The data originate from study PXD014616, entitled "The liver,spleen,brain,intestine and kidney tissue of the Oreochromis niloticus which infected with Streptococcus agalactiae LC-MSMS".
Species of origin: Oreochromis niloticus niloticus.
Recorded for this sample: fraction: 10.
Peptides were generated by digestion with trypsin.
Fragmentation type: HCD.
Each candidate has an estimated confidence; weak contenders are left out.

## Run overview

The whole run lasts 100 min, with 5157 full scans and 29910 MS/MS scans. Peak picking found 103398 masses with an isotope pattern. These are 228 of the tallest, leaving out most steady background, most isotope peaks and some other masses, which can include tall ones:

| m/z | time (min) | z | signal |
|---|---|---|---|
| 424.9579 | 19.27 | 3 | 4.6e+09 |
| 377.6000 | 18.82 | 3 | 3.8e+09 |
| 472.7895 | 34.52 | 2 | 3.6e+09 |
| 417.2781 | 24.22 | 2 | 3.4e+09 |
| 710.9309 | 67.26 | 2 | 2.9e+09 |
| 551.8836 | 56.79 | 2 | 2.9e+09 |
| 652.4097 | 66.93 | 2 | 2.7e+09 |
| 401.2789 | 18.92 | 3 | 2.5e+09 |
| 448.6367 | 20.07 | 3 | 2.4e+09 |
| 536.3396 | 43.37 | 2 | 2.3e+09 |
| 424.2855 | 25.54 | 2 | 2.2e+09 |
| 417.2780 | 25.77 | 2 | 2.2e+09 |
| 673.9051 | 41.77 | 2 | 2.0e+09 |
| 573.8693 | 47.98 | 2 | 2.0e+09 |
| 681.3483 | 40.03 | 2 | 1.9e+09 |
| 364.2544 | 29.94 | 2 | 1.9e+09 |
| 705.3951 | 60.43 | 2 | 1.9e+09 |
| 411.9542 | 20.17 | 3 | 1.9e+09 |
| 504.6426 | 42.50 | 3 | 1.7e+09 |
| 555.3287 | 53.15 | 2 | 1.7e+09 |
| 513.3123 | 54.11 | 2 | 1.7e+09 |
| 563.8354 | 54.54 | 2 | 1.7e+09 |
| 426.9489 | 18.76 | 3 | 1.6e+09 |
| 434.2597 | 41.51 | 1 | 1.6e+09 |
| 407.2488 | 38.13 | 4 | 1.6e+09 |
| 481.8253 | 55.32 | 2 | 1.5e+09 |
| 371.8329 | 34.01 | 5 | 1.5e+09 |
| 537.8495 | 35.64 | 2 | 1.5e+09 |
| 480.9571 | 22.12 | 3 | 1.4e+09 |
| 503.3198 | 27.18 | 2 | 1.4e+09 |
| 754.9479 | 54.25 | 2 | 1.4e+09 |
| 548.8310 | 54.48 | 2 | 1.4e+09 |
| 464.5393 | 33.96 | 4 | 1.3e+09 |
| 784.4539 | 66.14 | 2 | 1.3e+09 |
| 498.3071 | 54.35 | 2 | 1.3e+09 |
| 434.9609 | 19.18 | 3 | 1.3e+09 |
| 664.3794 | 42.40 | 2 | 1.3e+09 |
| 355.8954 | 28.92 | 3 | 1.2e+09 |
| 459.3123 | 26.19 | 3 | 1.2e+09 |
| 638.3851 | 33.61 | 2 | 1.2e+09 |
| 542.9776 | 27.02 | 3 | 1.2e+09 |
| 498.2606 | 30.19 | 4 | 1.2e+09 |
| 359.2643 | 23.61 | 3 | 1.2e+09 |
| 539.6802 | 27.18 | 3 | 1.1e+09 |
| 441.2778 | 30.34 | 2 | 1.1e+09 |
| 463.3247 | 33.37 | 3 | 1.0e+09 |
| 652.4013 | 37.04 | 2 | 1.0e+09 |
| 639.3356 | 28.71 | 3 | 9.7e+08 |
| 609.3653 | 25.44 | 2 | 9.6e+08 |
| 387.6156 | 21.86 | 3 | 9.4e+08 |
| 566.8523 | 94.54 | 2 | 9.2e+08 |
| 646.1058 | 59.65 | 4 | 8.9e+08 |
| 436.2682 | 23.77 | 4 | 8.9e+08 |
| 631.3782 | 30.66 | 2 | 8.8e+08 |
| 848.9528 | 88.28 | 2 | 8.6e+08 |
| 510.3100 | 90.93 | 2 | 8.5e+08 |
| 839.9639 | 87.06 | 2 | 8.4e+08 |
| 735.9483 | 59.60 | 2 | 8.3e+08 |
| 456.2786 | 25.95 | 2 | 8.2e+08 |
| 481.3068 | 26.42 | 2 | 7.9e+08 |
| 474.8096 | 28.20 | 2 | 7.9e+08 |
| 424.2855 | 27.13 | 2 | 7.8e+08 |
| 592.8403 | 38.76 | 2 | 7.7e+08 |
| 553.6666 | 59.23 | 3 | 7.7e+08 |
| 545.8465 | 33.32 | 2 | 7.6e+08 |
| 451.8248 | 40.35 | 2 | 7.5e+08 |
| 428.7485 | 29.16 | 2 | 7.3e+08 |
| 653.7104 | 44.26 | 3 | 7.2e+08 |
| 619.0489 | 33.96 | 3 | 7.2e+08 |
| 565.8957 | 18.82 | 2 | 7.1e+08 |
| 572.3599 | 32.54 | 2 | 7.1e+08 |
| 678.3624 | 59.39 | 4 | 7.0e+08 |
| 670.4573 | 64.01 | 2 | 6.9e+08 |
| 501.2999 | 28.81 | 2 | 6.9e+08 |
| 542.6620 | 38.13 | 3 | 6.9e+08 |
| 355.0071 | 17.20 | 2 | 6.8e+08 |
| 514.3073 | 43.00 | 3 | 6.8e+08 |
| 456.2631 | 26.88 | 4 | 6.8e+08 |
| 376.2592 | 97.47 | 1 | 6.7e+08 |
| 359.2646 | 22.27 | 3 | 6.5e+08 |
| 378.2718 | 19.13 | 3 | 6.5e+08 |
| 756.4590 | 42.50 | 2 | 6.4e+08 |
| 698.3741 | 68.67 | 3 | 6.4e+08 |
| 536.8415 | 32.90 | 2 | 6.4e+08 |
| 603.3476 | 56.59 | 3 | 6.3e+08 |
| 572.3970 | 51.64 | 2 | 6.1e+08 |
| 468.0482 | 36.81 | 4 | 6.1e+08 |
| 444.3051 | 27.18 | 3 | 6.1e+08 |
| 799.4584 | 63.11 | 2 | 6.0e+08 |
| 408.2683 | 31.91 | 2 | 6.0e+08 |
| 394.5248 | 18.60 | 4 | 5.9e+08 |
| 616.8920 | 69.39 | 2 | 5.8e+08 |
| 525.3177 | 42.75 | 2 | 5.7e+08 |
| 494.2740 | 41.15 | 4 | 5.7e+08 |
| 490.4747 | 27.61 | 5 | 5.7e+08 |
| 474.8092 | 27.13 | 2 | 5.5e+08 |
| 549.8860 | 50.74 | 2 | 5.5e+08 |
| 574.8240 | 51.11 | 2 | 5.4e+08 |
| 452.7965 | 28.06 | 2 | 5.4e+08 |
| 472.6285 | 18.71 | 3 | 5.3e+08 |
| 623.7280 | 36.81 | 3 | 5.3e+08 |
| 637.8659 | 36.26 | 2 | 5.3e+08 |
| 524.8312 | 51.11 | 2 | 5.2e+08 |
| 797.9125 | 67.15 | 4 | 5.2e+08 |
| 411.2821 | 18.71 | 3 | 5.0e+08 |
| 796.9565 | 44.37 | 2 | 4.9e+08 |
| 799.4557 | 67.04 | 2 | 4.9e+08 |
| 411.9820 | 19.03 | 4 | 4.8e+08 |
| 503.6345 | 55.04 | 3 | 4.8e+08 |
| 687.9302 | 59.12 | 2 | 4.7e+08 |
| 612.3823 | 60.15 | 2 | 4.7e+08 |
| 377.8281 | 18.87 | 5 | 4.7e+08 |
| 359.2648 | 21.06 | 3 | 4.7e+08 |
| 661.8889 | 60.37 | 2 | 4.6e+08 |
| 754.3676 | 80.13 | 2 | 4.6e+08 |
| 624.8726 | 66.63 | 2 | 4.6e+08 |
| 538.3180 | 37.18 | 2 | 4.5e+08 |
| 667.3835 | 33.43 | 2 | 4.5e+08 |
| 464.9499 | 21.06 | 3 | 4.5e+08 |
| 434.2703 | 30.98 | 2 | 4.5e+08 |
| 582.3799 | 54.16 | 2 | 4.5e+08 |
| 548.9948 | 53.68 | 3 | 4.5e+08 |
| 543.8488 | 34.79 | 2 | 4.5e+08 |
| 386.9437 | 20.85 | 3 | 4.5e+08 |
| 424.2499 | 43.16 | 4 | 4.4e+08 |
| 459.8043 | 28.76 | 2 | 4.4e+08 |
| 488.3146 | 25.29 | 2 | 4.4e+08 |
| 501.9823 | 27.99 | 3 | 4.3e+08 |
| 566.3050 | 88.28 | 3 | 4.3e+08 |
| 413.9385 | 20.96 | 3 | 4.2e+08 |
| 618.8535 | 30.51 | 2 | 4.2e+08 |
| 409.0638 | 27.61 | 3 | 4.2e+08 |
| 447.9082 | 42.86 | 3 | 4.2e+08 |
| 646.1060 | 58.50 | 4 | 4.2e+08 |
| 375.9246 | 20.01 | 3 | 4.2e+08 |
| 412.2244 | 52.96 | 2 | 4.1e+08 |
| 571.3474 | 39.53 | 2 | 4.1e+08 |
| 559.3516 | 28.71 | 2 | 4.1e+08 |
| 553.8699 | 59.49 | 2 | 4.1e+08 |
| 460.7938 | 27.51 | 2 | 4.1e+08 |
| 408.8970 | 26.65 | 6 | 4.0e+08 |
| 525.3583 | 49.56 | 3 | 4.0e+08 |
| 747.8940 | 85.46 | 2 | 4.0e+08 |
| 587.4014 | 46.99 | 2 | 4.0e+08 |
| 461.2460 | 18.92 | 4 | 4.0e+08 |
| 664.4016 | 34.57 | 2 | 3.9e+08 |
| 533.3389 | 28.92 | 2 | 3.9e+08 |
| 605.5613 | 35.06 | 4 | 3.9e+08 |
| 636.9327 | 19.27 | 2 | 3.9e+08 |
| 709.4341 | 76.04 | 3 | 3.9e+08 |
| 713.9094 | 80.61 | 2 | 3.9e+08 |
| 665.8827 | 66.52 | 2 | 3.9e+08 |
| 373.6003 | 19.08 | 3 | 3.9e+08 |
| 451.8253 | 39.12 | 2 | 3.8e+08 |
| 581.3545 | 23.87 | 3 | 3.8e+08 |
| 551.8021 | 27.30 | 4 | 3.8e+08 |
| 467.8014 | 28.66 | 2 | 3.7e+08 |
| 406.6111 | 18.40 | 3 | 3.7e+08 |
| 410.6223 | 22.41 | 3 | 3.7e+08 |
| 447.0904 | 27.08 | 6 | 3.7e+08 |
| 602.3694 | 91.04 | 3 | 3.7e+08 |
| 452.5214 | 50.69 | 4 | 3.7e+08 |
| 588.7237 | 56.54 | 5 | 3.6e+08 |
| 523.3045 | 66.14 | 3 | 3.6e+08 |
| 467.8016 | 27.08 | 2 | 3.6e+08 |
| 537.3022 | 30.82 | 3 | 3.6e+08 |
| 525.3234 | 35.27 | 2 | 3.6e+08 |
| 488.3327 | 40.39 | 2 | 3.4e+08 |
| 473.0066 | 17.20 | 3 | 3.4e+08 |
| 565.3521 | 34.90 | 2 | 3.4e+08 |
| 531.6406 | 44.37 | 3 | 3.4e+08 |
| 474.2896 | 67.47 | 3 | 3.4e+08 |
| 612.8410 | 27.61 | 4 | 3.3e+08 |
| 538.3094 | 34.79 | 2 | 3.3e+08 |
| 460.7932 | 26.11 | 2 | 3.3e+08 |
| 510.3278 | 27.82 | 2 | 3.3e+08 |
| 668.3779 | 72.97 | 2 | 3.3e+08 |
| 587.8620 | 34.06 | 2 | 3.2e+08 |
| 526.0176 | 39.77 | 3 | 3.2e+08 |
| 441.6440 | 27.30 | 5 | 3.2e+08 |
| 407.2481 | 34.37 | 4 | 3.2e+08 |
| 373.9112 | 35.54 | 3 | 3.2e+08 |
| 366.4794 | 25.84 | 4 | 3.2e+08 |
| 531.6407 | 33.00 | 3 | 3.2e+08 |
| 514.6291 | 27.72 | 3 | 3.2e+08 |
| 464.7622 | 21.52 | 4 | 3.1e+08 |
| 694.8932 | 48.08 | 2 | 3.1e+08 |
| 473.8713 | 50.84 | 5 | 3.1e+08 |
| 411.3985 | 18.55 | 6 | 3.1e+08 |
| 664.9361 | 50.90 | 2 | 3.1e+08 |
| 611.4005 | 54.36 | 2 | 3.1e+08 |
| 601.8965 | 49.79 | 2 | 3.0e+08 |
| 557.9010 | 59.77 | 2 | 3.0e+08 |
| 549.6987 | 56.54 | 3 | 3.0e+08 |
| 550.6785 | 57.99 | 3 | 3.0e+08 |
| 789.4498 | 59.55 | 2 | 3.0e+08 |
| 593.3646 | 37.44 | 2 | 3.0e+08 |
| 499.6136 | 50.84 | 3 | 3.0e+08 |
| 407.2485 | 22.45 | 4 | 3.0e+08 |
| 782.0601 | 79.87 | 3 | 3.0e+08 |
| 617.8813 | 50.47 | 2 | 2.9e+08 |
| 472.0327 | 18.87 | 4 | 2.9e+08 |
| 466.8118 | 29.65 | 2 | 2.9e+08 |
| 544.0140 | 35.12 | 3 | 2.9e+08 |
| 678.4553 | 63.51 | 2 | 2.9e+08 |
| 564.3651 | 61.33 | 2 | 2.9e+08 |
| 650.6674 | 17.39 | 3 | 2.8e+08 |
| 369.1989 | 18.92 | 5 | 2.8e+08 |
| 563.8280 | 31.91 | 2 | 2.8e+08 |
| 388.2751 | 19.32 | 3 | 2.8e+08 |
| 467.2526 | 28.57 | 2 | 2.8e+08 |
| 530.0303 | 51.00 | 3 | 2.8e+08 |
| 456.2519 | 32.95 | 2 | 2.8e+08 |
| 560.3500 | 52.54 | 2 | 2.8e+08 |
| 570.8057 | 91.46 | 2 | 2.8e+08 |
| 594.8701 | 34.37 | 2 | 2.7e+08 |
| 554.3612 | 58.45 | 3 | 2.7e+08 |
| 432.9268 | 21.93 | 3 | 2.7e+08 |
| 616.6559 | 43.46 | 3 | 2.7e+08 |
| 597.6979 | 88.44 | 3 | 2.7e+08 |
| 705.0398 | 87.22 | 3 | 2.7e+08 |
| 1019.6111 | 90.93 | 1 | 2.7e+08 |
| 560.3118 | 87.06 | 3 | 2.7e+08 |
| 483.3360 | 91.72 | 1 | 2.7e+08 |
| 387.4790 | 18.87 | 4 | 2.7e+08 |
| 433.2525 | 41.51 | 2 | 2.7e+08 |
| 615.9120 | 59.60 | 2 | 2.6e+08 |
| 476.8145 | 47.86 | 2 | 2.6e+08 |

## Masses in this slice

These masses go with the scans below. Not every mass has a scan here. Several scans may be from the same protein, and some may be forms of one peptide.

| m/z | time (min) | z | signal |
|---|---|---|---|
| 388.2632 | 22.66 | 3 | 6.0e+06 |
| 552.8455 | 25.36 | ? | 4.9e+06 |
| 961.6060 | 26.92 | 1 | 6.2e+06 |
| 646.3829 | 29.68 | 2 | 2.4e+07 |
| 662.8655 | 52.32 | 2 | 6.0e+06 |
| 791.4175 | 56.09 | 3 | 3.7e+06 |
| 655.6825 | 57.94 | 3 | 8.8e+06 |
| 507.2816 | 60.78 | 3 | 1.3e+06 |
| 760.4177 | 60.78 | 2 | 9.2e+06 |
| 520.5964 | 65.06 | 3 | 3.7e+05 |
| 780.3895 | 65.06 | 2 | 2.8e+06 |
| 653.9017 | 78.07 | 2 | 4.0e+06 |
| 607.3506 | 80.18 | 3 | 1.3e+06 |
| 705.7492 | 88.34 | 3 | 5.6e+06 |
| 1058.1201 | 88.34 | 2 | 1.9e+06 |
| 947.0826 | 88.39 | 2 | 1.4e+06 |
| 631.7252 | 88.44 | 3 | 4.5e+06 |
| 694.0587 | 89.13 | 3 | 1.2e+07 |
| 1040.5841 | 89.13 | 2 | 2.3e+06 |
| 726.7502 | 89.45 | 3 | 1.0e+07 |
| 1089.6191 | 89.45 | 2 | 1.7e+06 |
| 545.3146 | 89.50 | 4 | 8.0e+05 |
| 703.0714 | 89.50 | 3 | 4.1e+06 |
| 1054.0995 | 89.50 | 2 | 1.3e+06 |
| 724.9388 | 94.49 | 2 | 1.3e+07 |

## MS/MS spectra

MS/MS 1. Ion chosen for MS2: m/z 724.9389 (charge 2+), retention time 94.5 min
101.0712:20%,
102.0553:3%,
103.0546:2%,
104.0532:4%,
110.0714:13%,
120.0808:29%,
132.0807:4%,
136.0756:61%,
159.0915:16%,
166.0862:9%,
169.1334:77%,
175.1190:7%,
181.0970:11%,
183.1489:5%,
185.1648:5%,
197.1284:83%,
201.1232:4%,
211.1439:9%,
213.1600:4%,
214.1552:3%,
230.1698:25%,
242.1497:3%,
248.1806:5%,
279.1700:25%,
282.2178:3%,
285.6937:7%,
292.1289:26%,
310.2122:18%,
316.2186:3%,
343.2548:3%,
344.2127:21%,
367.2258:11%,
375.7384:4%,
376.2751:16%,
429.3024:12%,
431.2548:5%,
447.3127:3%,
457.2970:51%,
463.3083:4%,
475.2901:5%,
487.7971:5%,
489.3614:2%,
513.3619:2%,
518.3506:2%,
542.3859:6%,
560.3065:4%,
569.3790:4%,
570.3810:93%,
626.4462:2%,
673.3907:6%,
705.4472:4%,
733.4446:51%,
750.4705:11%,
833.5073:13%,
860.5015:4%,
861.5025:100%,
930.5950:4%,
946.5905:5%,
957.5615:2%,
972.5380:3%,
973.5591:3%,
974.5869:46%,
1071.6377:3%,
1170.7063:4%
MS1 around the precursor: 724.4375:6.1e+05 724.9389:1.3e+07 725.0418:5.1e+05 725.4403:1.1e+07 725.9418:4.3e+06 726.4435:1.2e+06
What it could be:
#1 [TMT6plex]-NLIYQLPVIF	secure, 99%
Fragment matches: 166.09: y1, 279.17: y2, 475.29: y4, 344.21: b1, 457.30: b2, 570.38: b3, 733.44: b4, 861.50: b5, 974.59: b6, 1071.64: b7, 1170.71: b8, 957.56: b6-17, 316.22: a1, 429.30: a2, 542.39: a3, 705.45: a4, 833.51: a5, 946.59: a6, 169.13: int(PV-28), 183.15: int(LP-28), 185.16: int(VI-28), 197.13: int(PV), 211.14: int(LP), 213.16: int(VI), 214.16: int(QL-28), 242.15: int(QL), 292.13: int(YQ), 310.21: int(LPV), 101.07: imm Q, 120.08: imm F, 136.08: imm Y, 230.17: intact tag

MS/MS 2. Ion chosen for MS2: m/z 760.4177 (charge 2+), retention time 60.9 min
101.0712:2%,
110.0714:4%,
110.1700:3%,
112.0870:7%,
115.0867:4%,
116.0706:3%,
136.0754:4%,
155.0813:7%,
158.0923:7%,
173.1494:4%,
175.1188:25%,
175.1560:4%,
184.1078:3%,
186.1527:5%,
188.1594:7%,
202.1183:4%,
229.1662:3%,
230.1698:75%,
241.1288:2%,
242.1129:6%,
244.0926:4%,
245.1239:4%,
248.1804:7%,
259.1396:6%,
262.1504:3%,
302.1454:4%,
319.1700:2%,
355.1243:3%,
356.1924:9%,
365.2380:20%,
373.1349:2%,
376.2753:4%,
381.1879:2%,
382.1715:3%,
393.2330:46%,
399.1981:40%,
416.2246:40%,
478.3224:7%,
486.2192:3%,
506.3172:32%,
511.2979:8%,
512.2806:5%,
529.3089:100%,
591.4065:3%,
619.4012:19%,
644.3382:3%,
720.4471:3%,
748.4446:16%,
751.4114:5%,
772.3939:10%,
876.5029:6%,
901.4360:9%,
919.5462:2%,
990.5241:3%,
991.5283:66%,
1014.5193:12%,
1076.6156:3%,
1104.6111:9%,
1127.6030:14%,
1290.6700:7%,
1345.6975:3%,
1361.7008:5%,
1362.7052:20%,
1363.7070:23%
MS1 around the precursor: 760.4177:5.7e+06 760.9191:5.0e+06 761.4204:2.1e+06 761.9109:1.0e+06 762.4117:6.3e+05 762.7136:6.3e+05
What it could be:
#1 [TMT6plex]-YLLEQDIPGSR	secure, 99%
Fragment matches: 175.12: y1, 262.15: y2, 319.17: y3, 416.22: y4, 529.31: y5, 644.34: y6, 772.39: y7, 901.44: y8, 1014.52: y9, 1127.60: y10, 393.23: b1, 506.32: b2, 619.40: b3, 748.44: b4, 876.50: b5, 991.53: b6, 1104.61: b7, 158.09: y1-17, 245.12: y2-17, 302.15: y3-17, 399.20: y4-17, 511.30: y5-18, 512.28: y5-17, 365.24: a1, 478.32: a2, 591.41: a3, 720.45: a4, 1076.62: a7, 751.41: p-18(2+), 155.08: int(PG), 242.11: int(PGS), 244.09: int(QD), 355.12: int(EQD-18), 373.13: int(EQD), 486.22: int(LEQD), 101.07: imm Q, 112.09: imm R-17, 136.08: imm Y, 230.17: intact tag

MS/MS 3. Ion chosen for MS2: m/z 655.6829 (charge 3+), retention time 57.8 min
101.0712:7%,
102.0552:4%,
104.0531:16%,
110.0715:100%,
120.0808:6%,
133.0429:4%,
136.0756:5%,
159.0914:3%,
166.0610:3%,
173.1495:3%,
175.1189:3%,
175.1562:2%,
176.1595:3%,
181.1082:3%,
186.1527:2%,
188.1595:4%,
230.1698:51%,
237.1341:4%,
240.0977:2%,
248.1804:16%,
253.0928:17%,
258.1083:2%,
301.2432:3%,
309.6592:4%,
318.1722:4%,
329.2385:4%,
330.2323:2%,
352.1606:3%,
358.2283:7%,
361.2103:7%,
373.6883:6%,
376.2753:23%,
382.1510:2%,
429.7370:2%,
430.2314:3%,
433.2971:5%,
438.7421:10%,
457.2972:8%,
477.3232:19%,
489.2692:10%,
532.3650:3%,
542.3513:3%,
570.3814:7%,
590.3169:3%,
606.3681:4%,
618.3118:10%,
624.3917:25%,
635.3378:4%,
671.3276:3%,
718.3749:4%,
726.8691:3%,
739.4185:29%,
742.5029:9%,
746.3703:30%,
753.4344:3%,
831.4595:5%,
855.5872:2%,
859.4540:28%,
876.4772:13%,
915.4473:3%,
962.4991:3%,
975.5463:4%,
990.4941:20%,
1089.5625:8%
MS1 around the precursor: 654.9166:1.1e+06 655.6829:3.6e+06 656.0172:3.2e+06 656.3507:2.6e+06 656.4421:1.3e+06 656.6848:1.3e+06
What it could be:
#1 [TMT6plex]-MQEQLMVHDFTK[TMT6plex]	secure, 99%
Fragment matches: 376.28: y1, 477.32: y2, 624.39: y3, 739.42: y4, 876.48: y5, 438.74: y5(2+), 975.55: y6, 361.21: b1, 489.27: b2, 618.31: b3, 746.37: b4, 859.45: b5, 990.49: b6, 1089.56: b7, 671.33: b9(2+), 429.74: y5-18(2+), 430.23: y5-17(2+), 590.32: a3, 718.37: a4, 831.46: a5, 962.50: a6, 237.13: int(VH), 240.10: int(QE-18), 253.09: int(HD), 258.11: int(QE), 352.16: int(VHD), 101.07: imm Q, 102.06: imm E, 104.05: imm M, 110.07: imm H, 120.08: imm F, 230.17: intact tag
Likely interfering peptide: [TMT6plex]-QVLPIVGK[TMT6plex], charge 2, m/z 656.44; its peaks: 433.30: y2, 457.30: b2, 532.37: y3, 570.38: b3, 742.50: y5, 855.59: y6

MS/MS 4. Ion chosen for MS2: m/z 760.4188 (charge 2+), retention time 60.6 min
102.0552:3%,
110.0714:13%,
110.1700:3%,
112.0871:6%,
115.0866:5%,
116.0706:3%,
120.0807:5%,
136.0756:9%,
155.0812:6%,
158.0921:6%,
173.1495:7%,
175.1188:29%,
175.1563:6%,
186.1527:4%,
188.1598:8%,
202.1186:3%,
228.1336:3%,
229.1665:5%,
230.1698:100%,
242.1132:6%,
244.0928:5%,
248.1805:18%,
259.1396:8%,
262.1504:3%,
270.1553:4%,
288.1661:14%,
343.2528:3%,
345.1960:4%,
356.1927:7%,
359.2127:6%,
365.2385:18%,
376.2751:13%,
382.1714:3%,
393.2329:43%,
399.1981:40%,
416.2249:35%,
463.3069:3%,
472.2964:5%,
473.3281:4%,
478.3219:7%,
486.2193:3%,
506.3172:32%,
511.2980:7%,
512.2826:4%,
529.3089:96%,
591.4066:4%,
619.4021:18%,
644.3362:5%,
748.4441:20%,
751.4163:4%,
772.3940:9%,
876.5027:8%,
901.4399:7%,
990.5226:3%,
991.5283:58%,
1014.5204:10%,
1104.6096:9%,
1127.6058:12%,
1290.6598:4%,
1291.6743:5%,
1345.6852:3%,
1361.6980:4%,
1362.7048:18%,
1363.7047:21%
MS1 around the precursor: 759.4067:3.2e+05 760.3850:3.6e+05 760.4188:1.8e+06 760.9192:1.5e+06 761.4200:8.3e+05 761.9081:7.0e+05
Same precursor as scan 2 and at about the same time. Shared peaks include scan 2's y2, y4, y5, y6, y7, y8, y9 and y10.
What it could be:
#1 [TMT6plex]-YLLEQDIPGSR	secure, 99%
Fragment matches: 175.12: y1, 262.15: y2, 416.22: y4, 529.31: y5, 644.34: y6, 772.39: y7, 901.44: y8, 1014.52: y9, 1127.61: y10, 393.23: b1, 506.32: b2, 619.40: b3, 748.44: b4, 876.50: b5, 991.53: b6, 1104.61: b7, 158.09: y1-17, 399.20: y4-17, 511.30: y5-18, 512.28: y5-17, 365.24: a1, 478.32: a2, 591.41: a3, 751.42: p-18(2+), 155.08: int(PG), 242.11: int(PGS), 244.09: int(QD), 486.22: int(LEQD), 102.06: imm E, 112.09: imm R-17, 136.08: imm Y, 230.17: intact tag

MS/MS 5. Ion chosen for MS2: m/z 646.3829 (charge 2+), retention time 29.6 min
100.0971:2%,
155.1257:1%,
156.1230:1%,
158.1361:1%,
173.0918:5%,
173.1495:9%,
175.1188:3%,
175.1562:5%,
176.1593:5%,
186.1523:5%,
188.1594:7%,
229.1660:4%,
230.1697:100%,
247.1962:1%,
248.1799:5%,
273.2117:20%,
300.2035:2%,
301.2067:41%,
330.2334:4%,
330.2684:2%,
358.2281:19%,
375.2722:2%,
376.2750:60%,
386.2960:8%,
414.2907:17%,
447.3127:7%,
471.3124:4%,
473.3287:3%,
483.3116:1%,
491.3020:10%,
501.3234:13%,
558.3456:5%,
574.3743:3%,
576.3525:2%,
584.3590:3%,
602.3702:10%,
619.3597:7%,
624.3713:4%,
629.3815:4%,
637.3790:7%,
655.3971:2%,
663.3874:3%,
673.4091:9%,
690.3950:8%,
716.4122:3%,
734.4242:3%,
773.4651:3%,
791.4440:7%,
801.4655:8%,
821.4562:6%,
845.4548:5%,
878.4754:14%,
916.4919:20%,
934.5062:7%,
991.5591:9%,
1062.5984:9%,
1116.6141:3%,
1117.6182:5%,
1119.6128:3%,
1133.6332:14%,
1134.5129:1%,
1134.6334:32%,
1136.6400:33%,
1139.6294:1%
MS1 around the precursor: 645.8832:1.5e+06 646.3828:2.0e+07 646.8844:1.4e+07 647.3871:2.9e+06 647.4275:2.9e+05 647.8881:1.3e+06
What it could be:
#1 [TMT6plex]-ALSTAQDK[TMT6plex]	secure, 99%
Fragment matches: 376.28: y1, 491.30: y2, 619.36: y3, 690.40: y4, 791.44: y5, 878.48: y6, 991.56: y7, 301.21: b1, 414.29: b2, 501.32: b3, 602.37: b4, 673.41: b5, 801.47: b6, 916.49: b7, 483.31: b3-18, 584.36: b4-18, 655.40: b5-18, 273.21: a1, 386.30: a2, 473.33: a3, 574.37: a4, 773.47: a6, 637.38: p-18(2+), 173.09: int(TA), 230.17: intact tag

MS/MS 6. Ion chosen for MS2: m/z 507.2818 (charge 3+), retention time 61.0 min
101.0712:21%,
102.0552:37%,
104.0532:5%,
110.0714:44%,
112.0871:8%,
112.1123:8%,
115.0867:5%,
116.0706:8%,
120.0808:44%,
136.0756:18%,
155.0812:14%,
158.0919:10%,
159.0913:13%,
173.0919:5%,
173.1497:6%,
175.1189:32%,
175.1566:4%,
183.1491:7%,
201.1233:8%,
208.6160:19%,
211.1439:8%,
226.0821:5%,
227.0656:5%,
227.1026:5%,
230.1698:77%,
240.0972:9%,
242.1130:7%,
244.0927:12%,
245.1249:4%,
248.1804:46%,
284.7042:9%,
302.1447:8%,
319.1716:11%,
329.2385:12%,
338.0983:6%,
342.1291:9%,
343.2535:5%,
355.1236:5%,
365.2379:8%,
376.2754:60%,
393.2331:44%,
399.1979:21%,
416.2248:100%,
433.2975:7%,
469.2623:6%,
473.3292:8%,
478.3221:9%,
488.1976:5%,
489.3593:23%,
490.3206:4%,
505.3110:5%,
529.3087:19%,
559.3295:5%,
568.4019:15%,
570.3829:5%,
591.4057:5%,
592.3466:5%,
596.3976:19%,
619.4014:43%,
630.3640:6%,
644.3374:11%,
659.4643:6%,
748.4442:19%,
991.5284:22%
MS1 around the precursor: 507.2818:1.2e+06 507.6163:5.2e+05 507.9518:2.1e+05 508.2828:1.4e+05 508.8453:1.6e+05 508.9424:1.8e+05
The same neutral mass as scan 4, at another charge and at about the same time. The peaks in common include scan 4's b1, b3, b4, b6, y1, y4, y5 and y6.
What it could be:
#1 [TMT6plex]-YLLEQDIPGSR	secure, 99%
Fragment matches: 175.12: y1, 319.17: y3, 416.22: y4, 208.62: y4(2+), 529.31: y5, 644.34: y6, 393.23: b1, 619.40: b3, 748.44: b4, 991.53: b6, 158.09: y1-17, 245.12: y2-17, 302.14: y3-17, 399.20: y4-17, 365.24: a1, 478.32: a2, 591.41: a3, 242.11: int(PGS), 101.07: imm Q, 102.06: imm E, 112.09: imm R-17, 136.08: imm Y, 230.17: intact tag

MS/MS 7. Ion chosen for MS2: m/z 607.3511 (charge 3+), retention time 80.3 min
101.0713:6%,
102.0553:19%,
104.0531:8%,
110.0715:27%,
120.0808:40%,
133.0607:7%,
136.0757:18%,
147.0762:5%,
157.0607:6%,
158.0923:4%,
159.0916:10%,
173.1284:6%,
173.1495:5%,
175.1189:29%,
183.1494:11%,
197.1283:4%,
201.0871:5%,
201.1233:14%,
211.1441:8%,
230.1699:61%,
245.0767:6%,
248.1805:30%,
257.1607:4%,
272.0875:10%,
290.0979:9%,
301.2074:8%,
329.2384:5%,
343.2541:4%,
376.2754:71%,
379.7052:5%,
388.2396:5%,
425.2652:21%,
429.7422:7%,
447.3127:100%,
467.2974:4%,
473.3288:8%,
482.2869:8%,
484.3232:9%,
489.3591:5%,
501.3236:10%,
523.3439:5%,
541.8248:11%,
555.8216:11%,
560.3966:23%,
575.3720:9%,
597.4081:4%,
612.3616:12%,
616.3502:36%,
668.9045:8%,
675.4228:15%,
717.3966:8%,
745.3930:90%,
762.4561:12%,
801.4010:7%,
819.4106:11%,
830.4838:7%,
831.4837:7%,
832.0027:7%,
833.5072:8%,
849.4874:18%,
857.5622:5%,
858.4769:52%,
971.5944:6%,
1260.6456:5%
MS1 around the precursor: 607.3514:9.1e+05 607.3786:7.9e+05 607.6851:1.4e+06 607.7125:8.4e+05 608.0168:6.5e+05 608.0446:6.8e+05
What it could be:
#1 [TMT6plex]-ASLDELLSSDIAK[TMT6plex]	secure, 99%
Fragment matches: 376.28: y1, 447.31: y2, 560.40: y3, 675.42: y4, 762.46: y5, 849.49: y6, 301.21: b1, 388.24: b2, 501.32: b3, 616.35: b4, 745.39: b5, 858.48: b6, 1260.65: b10, 831.48: y6-18, 473.33: a3, 717.40: a5, 830.48: a6, 173.13: int(SL-28), 201.12: int(SL), 245.08: int(DE), 272.09: int(SSD-18), 290.10: int(SSD), 102.06: imm E, 230.17: intact tag

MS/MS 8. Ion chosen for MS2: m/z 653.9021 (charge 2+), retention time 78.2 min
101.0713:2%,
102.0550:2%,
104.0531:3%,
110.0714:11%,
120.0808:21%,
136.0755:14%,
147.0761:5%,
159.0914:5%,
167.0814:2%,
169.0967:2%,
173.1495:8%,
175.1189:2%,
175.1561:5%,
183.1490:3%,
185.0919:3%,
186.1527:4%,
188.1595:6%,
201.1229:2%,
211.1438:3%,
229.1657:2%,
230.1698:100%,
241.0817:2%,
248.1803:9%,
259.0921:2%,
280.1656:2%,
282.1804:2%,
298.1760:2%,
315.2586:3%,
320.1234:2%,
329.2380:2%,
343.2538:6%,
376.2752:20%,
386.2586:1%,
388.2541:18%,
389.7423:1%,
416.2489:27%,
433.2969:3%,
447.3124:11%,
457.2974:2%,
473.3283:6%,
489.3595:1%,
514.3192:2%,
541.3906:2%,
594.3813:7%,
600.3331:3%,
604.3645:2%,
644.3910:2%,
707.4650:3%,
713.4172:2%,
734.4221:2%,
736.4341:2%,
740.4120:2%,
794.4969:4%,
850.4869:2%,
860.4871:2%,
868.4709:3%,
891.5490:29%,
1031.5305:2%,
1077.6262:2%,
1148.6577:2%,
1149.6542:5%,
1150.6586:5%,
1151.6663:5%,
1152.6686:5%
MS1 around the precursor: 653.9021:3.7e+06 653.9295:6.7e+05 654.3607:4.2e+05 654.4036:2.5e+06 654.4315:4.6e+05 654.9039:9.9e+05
What it could be:
#1 [TMT6plex]-WPSLFAK[TMT6plex]	secure, 99%
Fragment matches: 376.28: y1, 447.31: y2, 594.38: y3, 707.47: y4, 794.50: y5, 891.55: y6, 416.25: b1, 600.33: b3, 713.42: b4, 860.49: b5, 388.25: a1, 280.17: int(PSL-18), 298.18: int(PSL), 120.08: imm F, 159.09: imm W, 230.17: intact tag

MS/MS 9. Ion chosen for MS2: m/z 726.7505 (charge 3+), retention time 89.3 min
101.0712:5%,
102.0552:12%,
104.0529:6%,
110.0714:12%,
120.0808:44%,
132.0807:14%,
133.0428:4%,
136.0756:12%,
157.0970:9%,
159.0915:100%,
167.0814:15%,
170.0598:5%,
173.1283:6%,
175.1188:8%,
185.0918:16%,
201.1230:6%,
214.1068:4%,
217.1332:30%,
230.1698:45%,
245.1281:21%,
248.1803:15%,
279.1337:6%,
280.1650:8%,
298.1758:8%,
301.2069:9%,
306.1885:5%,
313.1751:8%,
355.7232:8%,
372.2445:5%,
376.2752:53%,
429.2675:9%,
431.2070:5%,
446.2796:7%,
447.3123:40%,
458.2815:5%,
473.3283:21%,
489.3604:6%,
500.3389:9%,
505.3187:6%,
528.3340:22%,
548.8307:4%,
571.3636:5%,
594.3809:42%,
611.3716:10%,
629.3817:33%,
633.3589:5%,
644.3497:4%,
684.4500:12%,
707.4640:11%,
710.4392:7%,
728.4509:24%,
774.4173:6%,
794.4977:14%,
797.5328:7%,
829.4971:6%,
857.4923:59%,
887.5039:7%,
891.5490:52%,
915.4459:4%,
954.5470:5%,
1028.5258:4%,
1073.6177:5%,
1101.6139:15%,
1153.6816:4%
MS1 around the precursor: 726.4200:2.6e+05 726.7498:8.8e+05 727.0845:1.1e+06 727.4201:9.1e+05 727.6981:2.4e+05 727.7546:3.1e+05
Compared with scan 8, the neutral mass is about 871.44 Da heavier. The peaks in common include that scan's y1, y2, y3, y4, y5 and y6.
What it could be:
#1 [TMT6plex]-AAGVTVEPFWPSLFAK[TMT6plex]	secure, 99%
Fragment matches: 376.28: y1, 447.31: y2, 594.38: y3, 707.46: y4, 794.50: y5, 891.55: y6, 446.28: y6(2+), 301.21: b1, 372.24: b2, 429.27: b3, 528.33: b4, 629.38: b5, 728.45: b6, 857.49: b7, 954.55: b8, 1101.61: b9, 611.37: b5-18, 710.44: b6-18, 500.34: a4, 829.50: a7, 1073.62: a9, 157.10: int(GV), 167.08: int(PS-18), 173.13: int(VT-28), 185.09: int(PS), 201.12: int(VT), 217.13: int(PF-28), 245.13: int(PF), 280.17: int(PSL-18), 298.18: int(PSL), 431.21: int(PFW), 102.06: imm E, 120.08: imm F, 159.09: imm W, 230.17: intact tag

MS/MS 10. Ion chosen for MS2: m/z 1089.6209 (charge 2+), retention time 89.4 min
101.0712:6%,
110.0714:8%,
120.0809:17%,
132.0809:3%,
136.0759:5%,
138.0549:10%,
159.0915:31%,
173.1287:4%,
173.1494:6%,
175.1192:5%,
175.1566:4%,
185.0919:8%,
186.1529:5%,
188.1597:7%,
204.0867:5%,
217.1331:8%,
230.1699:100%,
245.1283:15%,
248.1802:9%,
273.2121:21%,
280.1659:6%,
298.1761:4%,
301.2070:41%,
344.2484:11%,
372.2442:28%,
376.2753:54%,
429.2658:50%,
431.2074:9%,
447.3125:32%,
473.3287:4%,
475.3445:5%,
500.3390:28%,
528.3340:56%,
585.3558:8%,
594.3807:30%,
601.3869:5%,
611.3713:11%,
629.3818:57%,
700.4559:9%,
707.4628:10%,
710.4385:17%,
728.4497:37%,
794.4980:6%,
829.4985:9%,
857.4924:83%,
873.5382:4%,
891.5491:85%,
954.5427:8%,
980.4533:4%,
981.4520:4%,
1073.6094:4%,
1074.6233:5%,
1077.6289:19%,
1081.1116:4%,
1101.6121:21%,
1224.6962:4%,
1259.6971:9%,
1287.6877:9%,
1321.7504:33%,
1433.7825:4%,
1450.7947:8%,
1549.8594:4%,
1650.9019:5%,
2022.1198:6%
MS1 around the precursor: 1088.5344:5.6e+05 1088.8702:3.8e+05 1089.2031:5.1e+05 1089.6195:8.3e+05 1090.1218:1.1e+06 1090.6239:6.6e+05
The same neutral mass as scan 9, in a different charge state and at about the same time. Shared peaks include scan 9's b8, b9, y1, y2, y3, y4, y5 and y6.
What it could be:
#1 [TMT6plex]-AAGVTVEPFWPSLFAK[TMT6plex]	secure, 99%
Fragment matches: 376.28: y1, 447.31: y2, 594.38: y3, 707.46: y4, 794.50: y5, 891.55: y6, 1077.63: y7, 1224.70: y8, 1321.75: y9, 1450.79: y10, 1549.86: y11, 1650.90: y12, 301.21: b1, 372.24: b2, 429.27: b3, 528.33: b4, 629.38: b5, 728.45: b6, 857.49: b7, 954.54: b8, 1101.61: b9, 1287.69: b10, 873.54: y6-18, 611.37: b5-18, 710.44: b6-18, 273.21: a1, 344.25: a2, 500.34: a4, 601.39: a5, 700.46: a6, 829.50: a7, 1259.70: a10, 1081.11: p-17(2+), 185.09: int(PS), 217.13: int(PF-28), 245.13: int(PF), 280.17: int(PSL-18), 298.18: int(PSL), 431.21: int(PFW), 120.08: imm F, 159.09: imm W, 230.17: intact tag

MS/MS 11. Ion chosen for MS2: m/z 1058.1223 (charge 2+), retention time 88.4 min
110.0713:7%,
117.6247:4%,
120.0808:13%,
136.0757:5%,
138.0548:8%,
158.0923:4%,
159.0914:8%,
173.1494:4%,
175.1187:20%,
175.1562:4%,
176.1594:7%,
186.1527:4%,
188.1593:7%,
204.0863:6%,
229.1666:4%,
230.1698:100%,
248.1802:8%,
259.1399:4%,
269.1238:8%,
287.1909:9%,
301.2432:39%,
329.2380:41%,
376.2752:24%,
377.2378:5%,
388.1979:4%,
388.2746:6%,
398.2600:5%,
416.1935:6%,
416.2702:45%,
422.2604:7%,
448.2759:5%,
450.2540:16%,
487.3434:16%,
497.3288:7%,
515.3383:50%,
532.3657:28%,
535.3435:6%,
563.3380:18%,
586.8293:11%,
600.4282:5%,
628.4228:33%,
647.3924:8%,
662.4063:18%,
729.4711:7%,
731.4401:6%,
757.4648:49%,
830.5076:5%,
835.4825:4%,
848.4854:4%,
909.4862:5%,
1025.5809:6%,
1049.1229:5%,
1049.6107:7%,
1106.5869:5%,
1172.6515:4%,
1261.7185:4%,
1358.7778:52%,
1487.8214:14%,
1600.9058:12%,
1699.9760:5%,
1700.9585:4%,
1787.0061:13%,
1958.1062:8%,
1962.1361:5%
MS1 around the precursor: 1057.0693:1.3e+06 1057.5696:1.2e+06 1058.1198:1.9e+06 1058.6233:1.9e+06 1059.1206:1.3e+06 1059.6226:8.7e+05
What it could be:
#1 [TMT6plex]-VSVIEPGNFIVATGILTR	secure, 99%
Fragment matches: 175.12: y1, 731.44: y7, 830.51: y8, 1261.72: y12, 1358.78: y13, 1487.82: y14, 1600.91: y15, 1699.98: y16, 1787.01: y17, 329.24: b1, 416.27: b2, 515.34: b3, 628.42: b4, 757.46: b5, 1025.58: b8, 1172.65: b9, 158.09: y1-17, 259.14: y2-17, 398.26: b2-18, 497.33: b3-18, 301.24: a1, 388.27: a2, 487.34: a3, 600.43: a4, 729.47: a5, 1049.12: p-18(2+), 1049.61: p-17(2+), 269.12: int(PGN), 416.19: int(PGNF), 120.08: imm F, 230.17: intact tag

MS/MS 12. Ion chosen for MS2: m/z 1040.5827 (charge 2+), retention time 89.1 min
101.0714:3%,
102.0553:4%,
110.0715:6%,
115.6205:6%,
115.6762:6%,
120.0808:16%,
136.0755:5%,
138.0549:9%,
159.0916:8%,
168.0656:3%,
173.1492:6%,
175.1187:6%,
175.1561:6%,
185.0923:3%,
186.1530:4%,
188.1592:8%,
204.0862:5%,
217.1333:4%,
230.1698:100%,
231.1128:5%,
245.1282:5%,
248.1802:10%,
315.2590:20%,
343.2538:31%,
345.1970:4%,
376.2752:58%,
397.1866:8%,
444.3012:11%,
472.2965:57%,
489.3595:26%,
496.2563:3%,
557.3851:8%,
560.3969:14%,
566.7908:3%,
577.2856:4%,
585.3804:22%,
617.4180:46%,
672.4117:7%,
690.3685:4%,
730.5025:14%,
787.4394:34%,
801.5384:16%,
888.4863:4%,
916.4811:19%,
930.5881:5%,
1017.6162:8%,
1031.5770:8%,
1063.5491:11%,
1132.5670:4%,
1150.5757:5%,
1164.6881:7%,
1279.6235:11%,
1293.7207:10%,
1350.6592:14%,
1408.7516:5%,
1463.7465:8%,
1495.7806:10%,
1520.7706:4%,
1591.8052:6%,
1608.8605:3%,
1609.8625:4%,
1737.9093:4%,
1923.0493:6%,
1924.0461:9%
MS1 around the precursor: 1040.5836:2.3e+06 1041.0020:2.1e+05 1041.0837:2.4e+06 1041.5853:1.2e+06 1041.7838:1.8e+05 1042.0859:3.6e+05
What it could be:
#1 [TMT6plex]-LEISDEFSEAIGALK[TMT6plex]	secure, 99%
Fragment matches: 376.28: y1, 489.36: y2, 560.40: y3, 617.42: y4, 730.50: y5, 801.54: y6, 930.59: y7, 1017.62: y8, 1164.69: y9, 1293.72: y10, 1408.75: y11, 1495.78: y12, 1608.86: y13, 1737.91: y14, 343.25: b1, 472.30: b2, 585.38: b3, 672.41: b4, 787.44: b5, 916.48: b6, 1063.55: b7, 1150.58: b8, 1279.62: b9, 1350.66: b10, 1463.75: b11, 1520.77: b12, 1591.81: b13, 1132.57: b8-18, 315.26: a1, 444.30: a2, 557.39: a3, 888.49: a6, 1031.58: p-18(2+), 102.06: imm E, 120.08: imm F, 230.17: intact tag, 1609.86: y13 iso1

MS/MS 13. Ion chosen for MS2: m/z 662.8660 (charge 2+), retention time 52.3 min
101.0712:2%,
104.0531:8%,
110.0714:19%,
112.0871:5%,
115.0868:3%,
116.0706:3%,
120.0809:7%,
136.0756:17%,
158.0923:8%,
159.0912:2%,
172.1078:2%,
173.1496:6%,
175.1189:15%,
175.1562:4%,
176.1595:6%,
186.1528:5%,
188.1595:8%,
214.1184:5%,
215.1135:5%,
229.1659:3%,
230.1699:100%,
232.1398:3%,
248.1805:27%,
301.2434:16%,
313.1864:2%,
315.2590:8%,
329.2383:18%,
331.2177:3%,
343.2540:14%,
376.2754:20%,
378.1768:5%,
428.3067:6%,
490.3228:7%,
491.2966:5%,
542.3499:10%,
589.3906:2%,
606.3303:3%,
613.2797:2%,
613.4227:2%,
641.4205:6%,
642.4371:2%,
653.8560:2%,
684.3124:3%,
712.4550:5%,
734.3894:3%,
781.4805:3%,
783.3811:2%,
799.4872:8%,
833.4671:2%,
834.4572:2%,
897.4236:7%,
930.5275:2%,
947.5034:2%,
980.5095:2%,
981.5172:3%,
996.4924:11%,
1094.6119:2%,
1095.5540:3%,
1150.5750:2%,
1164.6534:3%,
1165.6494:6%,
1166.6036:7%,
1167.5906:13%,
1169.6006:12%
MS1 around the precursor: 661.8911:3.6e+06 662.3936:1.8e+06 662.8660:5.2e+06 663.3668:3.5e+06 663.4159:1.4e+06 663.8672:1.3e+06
What it could be:
#1 [TMT6plex]-VVNVASMYGR	secure, 99%
Fragment matches: 175.12: y1, 232.14: y2, 613.28: y5, 684.31: y6, 783.38: y7, 897.42: y8, 996.49: y9, 329.24: b1, 428.31: b2, 542.35: b3, 641.42: b4, 712.46: b5, 799.49: b6, 930.53: b7, 158.09: y1-17, 215.11: y2-17, 378.18: y3-17, 781.48: b6-18, 301.24: a1, 613.42: a4, 653.86: p-18(2+), 313.19: int(VNV), 104.05: imm M, 112.09: imm R-17, 136.08: imm Y, 230.17: intact tag
Likely interfering peptide: [TMT6plex]-LFVQDDK[TMT6plex], charge 2, m/z 661.89; its peaks: 376.28: y1, 490.32: b2, 589.39: b3, 606.33: y3, 734.39: y4, 947.50: b6

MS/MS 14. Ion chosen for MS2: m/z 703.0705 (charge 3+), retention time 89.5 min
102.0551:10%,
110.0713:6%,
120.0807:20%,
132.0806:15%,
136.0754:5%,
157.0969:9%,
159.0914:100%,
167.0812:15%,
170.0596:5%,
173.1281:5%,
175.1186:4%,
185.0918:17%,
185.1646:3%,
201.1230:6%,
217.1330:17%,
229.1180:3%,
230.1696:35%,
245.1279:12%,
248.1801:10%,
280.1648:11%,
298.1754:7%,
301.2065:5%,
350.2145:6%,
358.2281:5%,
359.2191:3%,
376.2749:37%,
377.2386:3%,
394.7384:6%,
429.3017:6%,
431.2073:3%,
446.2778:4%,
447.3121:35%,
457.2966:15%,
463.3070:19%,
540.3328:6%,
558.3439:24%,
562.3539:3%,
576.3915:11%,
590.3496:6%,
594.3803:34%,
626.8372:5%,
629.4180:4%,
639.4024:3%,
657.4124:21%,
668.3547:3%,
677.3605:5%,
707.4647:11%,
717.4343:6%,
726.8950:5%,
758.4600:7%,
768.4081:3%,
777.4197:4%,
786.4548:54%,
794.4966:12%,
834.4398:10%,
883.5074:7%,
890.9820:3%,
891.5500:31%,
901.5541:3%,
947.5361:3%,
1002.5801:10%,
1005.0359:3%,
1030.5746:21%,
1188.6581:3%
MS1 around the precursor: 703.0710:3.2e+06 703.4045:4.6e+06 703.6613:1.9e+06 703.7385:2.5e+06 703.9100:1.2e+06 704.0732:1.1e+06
Relative to scan 10, this peptide measures about 71.04 Da lighter. Shared peaks include scan 10's b1, y1, y2, y3, y4, y5 and y6. Shifted by that mass: scan 10's b3 to 358.23 (b2 here), b4 to 457.30 (b3 here), b5 to 558.34 (b4 here), b6 to 657.41 (b5 here), b7 to 786.45 (b6 here).
What it could be:
#1 [TMT6plex]-AGVTVEPFWPSLFAK[TMT6plex]	secure, 99%
Fragment matches: 376.27: y1, 447.31: y2, 594.38: y3, 707.46: y4, 794.50: y5, 891.55: y6, 446.28: y6(2+), 301.21: b1, 358.23: b2, 457.30: b3, 558.34: b4, 657.41: b5, 786.45: b6, 883.51: b7, 1030.57: b8, 540.33: b4-18, 639.40: b5-18, 429.30: a3, 629.42: a5, 758.46: a6, 1002.58: a8, 157.10: int(GV), 167.08: int(PS-18), 173.13: int(VT-28), 185.09: int(PS), 201.12: int(VT), 217.13: int(PF-28), 229.12: int(VE), 245.13: int(PF), 280.16: int(PSL-18), 298.18: int(PSL), 431.21: int(PFW), 102.06: imm E, 120.08: imm F, 159.09: imm W, 230.17: intact tag

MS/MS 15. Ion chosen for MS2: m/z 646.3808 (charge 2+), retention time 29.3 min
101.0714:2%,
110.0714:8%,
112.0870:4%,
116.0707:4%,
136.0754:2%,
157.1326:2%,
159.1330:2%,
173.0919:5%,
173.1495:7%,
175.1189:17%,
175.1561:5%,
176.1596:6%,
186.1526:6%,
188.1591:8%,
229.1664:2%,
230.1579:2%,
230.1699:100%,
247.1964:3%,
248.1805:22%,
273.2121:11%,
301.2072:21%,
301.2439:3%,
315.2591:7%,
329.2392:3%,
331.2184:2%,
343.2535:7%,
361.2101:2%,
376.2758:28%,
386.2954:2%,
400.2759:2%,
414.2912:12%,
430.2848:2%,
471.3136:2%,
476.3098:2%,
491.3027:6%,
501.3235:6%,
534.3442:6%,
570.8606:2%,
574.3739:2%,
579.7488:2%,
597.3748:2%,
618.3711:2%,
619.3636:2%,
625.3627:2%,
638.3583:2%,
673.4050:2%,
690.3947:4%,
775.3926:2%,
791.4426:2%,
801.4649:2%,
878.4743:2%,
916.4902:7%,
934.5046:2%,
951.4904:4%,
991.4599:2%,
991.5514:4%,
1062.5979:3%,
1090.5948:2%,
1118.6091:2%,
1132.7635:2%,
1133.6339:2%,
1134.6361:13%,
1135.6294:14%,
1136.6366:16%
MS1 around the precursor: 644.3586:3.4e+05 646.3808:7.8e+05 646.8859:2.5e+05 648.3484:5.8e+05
Same precursor as scan 5 and at about the same time. The peaks in common include scan 5's b7, y1, y2, y3, y4, y5, y6 and y7.
What it could be:
#1 [TMT6plex]-ALSTAQDK[TMT6plex]	secure, 99%
Fragment matches: 376.28: y1, 491.30: y2, 619.36: y3, 690.39: y4, 791.44: y5, 878.47: y6, 991.55: y7, 301.21: b1, 414.29: b2, 501.32: b3, 673.41: b5, 801.46: b6, 916.49: b7, 273.21: a1, 386.30: a2, 101.07: imm Q, 230.17: intact tag

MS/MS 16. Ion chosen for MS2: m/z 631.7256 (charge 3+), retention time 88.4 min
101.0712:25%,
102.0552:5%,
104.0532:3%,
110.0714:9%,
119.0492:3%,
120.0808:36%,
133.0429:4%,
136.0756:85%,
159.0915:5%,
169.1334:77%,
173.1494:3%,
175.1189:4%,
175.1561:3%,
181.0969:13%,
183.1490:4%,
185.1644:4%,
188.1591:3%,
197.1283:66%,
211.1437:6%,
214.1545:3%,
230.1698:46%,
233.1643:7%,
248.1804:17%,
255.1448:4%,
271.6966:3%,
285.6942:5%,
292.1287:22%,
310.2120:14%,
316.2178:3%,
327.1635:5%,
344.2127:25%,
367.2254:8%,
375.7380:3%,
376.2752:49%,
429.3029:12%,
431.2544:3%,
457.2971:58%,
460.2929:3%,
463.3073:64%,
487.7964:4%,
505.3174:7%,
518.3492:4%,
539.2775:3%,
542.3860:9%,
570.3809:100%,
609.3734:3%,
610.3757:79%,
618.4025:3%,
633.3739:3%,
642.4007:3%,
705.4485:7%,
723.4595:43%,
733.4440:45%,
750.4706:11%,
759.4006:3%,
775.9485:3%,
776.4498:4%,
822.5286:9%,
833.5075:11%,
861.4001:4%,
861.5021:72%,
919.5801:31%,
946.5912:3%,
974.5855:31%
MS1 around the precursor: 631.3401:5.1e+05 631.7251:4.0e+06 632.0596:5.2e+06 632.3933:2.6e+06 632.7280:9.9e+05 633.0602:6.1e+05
Compared with scan 1, the neutral mass is about 444.29 Da heavier. The peaks in common include that scan's b1, b2, b3, b4, b5 and b6. Moved by the same mass: scan 1's y1 to 610.38 (y3 here), y2 to 723.46 (y4 here), y4 to 919.58 (y6 here).
What it could be:
#1 [TMT6plex]-NLIYQLPVIFSK[TMT6plex]	secure, 99%
Fragment matches: 376.28: y1, 463.31: y2, 610.38: y3, 723.46: y4, 822.53: y5, 919.58: y6, 460.29: y6(2+), 344.21: b1, 457.30: b2, 570.38: b3, 733.44: b4, 861.50: b5, 974.59: b6, 705.45: y4-18, 316.22: a1, 429.30: a2, 542.39: a3, 833.51: a5, 946.59: a6, 169.13: int(PV-28), 183.15: int(LP-28), 197.13: int(PV), 211.14: int(LP), 292.13: int(YQ), 310.21: int(LPV), 101.07: imm Q, 120.08: imm F, 136.08: imm Y, 230.17: intact tag

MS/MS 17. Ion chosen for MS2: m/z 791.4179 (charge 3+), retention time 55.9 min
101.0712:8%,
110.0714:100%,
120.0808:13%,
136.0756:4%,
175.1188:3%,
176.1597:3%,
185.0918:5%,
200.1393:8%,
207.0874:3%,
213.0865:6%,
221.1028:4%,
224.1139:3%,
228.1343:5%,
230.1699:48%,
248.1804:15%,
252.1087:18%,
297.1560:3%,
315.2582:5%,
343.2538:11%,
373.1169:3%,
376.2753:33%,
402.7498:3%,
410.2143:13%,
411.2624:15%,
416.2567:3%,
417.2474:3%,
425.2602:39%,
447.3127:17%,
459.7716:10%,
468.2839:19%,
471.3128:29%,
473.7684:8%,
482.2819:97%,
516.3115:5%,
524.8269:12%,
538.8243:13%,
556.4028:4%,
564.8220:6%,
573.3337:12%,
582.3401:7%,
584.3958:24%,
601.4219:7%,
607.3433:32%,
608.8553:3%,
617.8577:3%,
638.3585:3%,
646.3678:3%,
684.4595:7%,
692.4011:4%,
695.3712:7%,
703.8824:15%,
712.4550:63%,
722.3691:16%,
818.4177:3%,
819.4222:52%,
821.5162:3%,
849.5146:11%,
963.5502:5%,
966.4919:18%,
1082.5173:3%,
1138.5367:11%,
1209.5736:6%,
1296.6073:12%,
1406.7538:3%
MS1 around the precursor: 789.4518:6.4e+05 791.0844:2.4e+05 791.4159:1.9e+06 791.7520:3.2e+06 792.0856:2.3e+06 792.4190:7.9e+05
What it could be:
#1 [TMT6plex]-IQLQHNISAGDFPDC[Carbamidomethyl]AK[TMT6plex]	secure, 99%
Fragment matches: 376.28: y1, 447.31: y2, 607.34: y3, 722.37: y4, 819.42: y5, 410.21: y5(2+), 966.49: y6, 1138.54: y8, 1209.57: y9, 1296.61: y10, 343.25: b1, 471.31: b2, 584.40: b3, 712.46: b4, 849.51: b5, 425.26: b5(2+), 963.55: b6, 482.28: b6(2+), 538.82: b7(2+), 582.34: b8(2+), 617.86: b9(2+), 646.37: b10(2+), 1406.75: b11, 703.88: b11(2+), 416.26: b5-18(2+), 473.77: b6-17(2+), 573.33: b8-18(2+), 608.86: b9-18(2+), 695.37: b11-17(2+), 315.26: a1, 556.40: a3, 684.46: a4, 821.52: a5, 185.09: int(PD-28), 200.14: int(NI-28), 213.09: int(PD), 224.11: int(HN-28), 228.13: int(NI), 252.11: int(HN), 373.12: int(PDC[Carbamidomethyl]), 101.07: imm Q, 110.07: imm H, 120.08: imm F, 230.17: intact tag

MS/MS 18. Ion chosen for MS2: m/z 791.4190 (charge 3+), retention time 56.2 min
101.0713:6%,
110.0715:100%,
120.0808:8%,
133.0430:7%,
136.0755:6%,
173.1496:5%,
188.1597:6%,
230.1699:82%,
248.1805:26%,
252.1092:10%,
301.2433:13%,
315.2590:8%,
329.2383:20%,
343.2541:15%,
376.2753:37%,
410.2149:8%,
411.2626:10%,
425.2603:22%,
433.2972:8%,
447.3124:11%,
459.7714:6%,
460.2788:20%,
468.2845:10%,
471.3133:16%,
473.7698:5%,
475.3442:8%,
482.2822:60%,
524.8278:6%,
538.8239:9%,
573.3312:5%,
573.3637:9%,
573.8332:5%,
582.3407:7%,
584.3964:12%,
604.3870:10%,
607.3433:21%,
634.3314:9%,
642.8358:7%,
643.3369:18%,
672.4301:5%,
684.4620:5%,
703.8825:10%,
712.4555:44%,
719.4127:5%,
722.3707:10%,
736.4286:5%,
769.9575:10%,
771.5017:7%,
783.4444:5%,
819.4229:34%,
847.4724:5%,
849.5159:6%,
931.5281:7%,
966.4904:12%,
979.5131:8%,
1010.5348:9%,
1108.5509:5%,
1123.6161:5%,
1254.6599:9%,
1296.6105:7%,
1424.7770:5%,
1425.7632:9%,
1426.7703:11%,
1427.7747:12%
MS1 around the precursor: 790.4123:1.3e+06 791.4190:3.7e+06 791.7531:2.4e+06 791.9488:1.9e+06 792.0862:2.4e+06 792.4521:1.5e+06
The same precursor as scan 17 and at about the same time. Shared peaks include scan 17's y1, y2, y3, y4, y5, y5(2+), y6 and y10.
What it could be:
#1 [TMT6plex]-IQLQHNISAGDFPDC[Carbamidomethyl]AK[TMT6plex]	secure, 99%
Fragment matches: 376.28: y1, 447.31: y2, 607.34: y3, 722.37: y4, 819.42: y5, 410.21: y5(2+), 966.49: y6, 1296.61: y10, 343.25: b1, 471.31: b2, 584.40: b3, 712.46: b4, 849.52: b5, 425.26: b5(2+), 482.28: b6(2+), 538.82: b7(2+), 582.34: b8(2+), 703.88: b11(2+), 473.77: b6-17(2+), 573.33: b8-18(2+), 315.26: a1, 684.46: a4, 252.11: int(HN), 101.07: imm Q, 110.07: imm H, 120.08: imm F, 133.04: imm C(cam), 230.17: intact tag, 573.83: b8-18(2+) iso1

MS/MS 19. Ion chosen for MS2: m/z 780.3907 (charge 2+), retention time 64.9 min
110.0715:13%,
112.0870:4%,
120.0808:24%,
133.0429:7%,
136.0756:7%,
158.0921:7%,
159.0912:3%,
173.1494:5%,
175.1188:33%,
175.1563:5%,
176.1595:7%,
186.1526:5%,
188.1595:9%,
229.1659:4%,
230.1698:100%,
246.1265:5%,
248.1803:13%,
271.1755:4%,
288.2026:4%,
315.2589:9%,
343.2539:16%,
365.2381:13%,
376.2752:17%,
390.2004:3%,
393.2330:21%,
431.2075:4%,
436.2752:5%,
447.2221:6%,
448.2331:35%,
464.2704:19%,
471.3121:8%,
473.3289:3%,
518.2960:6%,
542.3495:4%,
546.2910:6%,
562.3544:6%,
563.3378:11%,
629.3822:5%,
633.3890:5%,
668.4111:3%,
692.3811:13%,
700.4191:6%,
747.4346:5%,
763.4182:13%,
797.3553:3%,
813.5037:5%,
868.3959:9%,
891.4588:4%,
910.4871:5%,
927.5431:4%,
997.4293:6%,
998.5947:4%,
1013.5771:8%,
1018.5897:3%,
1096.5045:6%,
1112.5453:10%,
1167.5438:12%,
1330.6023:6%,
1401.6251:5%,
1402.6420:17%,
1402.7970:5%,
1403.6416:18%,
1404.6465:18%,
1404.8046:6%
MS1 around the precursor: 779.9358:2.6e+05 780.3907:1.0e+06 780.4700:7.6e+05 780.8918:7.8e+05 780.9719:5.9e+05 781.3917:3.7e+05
What it could be:
#1 [TMT6plex]-YAVEAFSDC[Carbamidomethyl]LR	secure, 99%
Fragment matches: 175.12: y1, 288.20: y2, 448.23: y3, 797.36: y6, 868.40: y7, 1096.50: y9, 1167.54: y10, 393.23: b1, 464.27: b2, 563.34: b3, 692.38: b4, 763.42: b5, 910.49: b6, 1112.55: b8, 158.09: y1-17, 271.18: y2-17, 431.21: y3-17, 365.24: a1, 436.28: a2, 447.22: int(VEAF), 112.09: imm R-17, 120.08: imm F, 133.04: imm C(cam), 136.08: imm Y, 230.17: intact tag

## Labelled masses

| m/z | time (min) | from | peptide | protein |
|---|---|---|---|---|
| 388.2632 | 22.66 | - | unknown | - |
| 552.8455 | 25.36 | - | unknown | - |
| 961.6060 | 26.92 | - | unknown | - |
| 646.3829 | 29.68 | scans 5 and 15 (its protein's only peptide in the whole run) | [TMT6plex]-ALSTAQDK[TMT6plex] | pycard (rests on one peptide) |
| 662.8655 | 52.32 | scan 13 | [TMT6plex]-VVNVASMYGR | BDH1 |
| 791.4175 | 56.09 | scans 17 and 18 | [TMT6plex]-IQLQHNISAGDFPDC[Carbamidomethyl]AK[TMT6plex] | EHD2 |
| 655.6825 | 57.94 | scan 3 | [TMT6plex]-MQEQLMVHDFTK[TMT6plex] | EHD2 |
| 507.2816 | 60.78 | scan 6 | [TMT6plex]-YLLEQDIPGSR | EHD2 |
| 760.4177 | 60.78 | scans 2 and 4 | [TMT6plex]-YLLEQDIPGSR | EHD2 |
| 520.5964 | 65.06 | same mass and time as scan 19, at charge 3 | [TMT6plex]-YAVEAFSDC[Carbamidomethyl]LR | BDH1 |
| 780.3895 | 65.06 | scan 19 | [TMT6plex]-YAVEAFSDC[Carbamidomethyl]LR | BDH1 |
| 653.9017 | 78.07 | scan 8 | [TMT6plex]-WPSLFAK[TMT6plex] | RPLP1 |
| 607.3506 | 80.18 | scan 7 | [TMT6plex]-ASLDELLSSDIAK[TMT6plex] | EHD2 |
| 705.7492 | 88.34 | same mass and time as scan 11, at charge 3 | [TMT6plex]-VSVIEPGNFIVATGILTR | BDH1 |
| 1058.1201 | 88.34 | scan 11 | [TMT6plex]-VSVIEPGNFIVATGILTR | BDH1 |
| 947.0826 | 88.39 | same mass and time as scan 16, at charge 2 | [TMT6plex]-NLIYQLPVIFSK[TMT6plex] | EHD2 |
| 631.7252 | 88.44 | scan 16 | [TMT6plex]-NLIYQLPVIFSK[TMT6plex] | EHD2 |
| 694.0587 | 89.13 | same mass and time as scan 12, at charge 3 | [TMT6plex]-LEISDEFSEAIGALK[TMT6plex] | EHD2 |
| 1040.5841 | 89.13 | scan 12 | [TMT6plex]-LEISDEFSEAIGALK[TMT6plex] | EHD2 |
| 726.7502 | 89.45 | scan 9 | [TMT6plex]-AAGVTVEPFWPSLFAK[TMT6plex] | RPLP1 |
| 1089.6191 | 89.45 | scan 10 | [TMT6plex]-AAGVTVEPFWPSLFAK[TMT6plex] | RPLP1 |
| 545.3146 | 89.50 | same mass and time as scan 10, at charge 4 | [TMT6plex]-AAGVTVEPFWPSLFAK[TMT6plex] | RPLP1 |
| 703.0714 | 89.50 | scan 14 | [TMT6plex]-AGVTVEPFWPSLFAK[TMT6plex] | RPLP1 |
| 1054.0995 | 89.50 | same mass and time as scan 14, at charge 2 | [TMT6plex]-AGVTVEPFWPSLFAK[TMT6plex] | RPLP1 |
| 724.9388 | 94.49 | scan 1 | [TMT6plex]-NLIYQLPVIF | EHD2 |

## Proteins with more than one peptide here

- Scans 1, 2, 3, 4, 6, 7, 12, 16, 17 and 18: 7 peptides of EH domain containing 2 (EHD2, I3J8B6). These scans cover residues 75-85, 192-206, 328-368 and 378-390 of its 540 residues.
- Scans 8, 9, 10 and 14: 3 peptides of Large ribosomal subunit protein P1 (RPLP1, I3J3T8). These scans cover residues 34-49 of its 114 residues.
- Scans 11, 13 and 19: 3 peptides of 3-hydroxybutyrate dehydrogenase, type 1 (BDH1, I3JEU0). These scans cover residues 209-218, 232-242 and 252-269 of its 378 residues.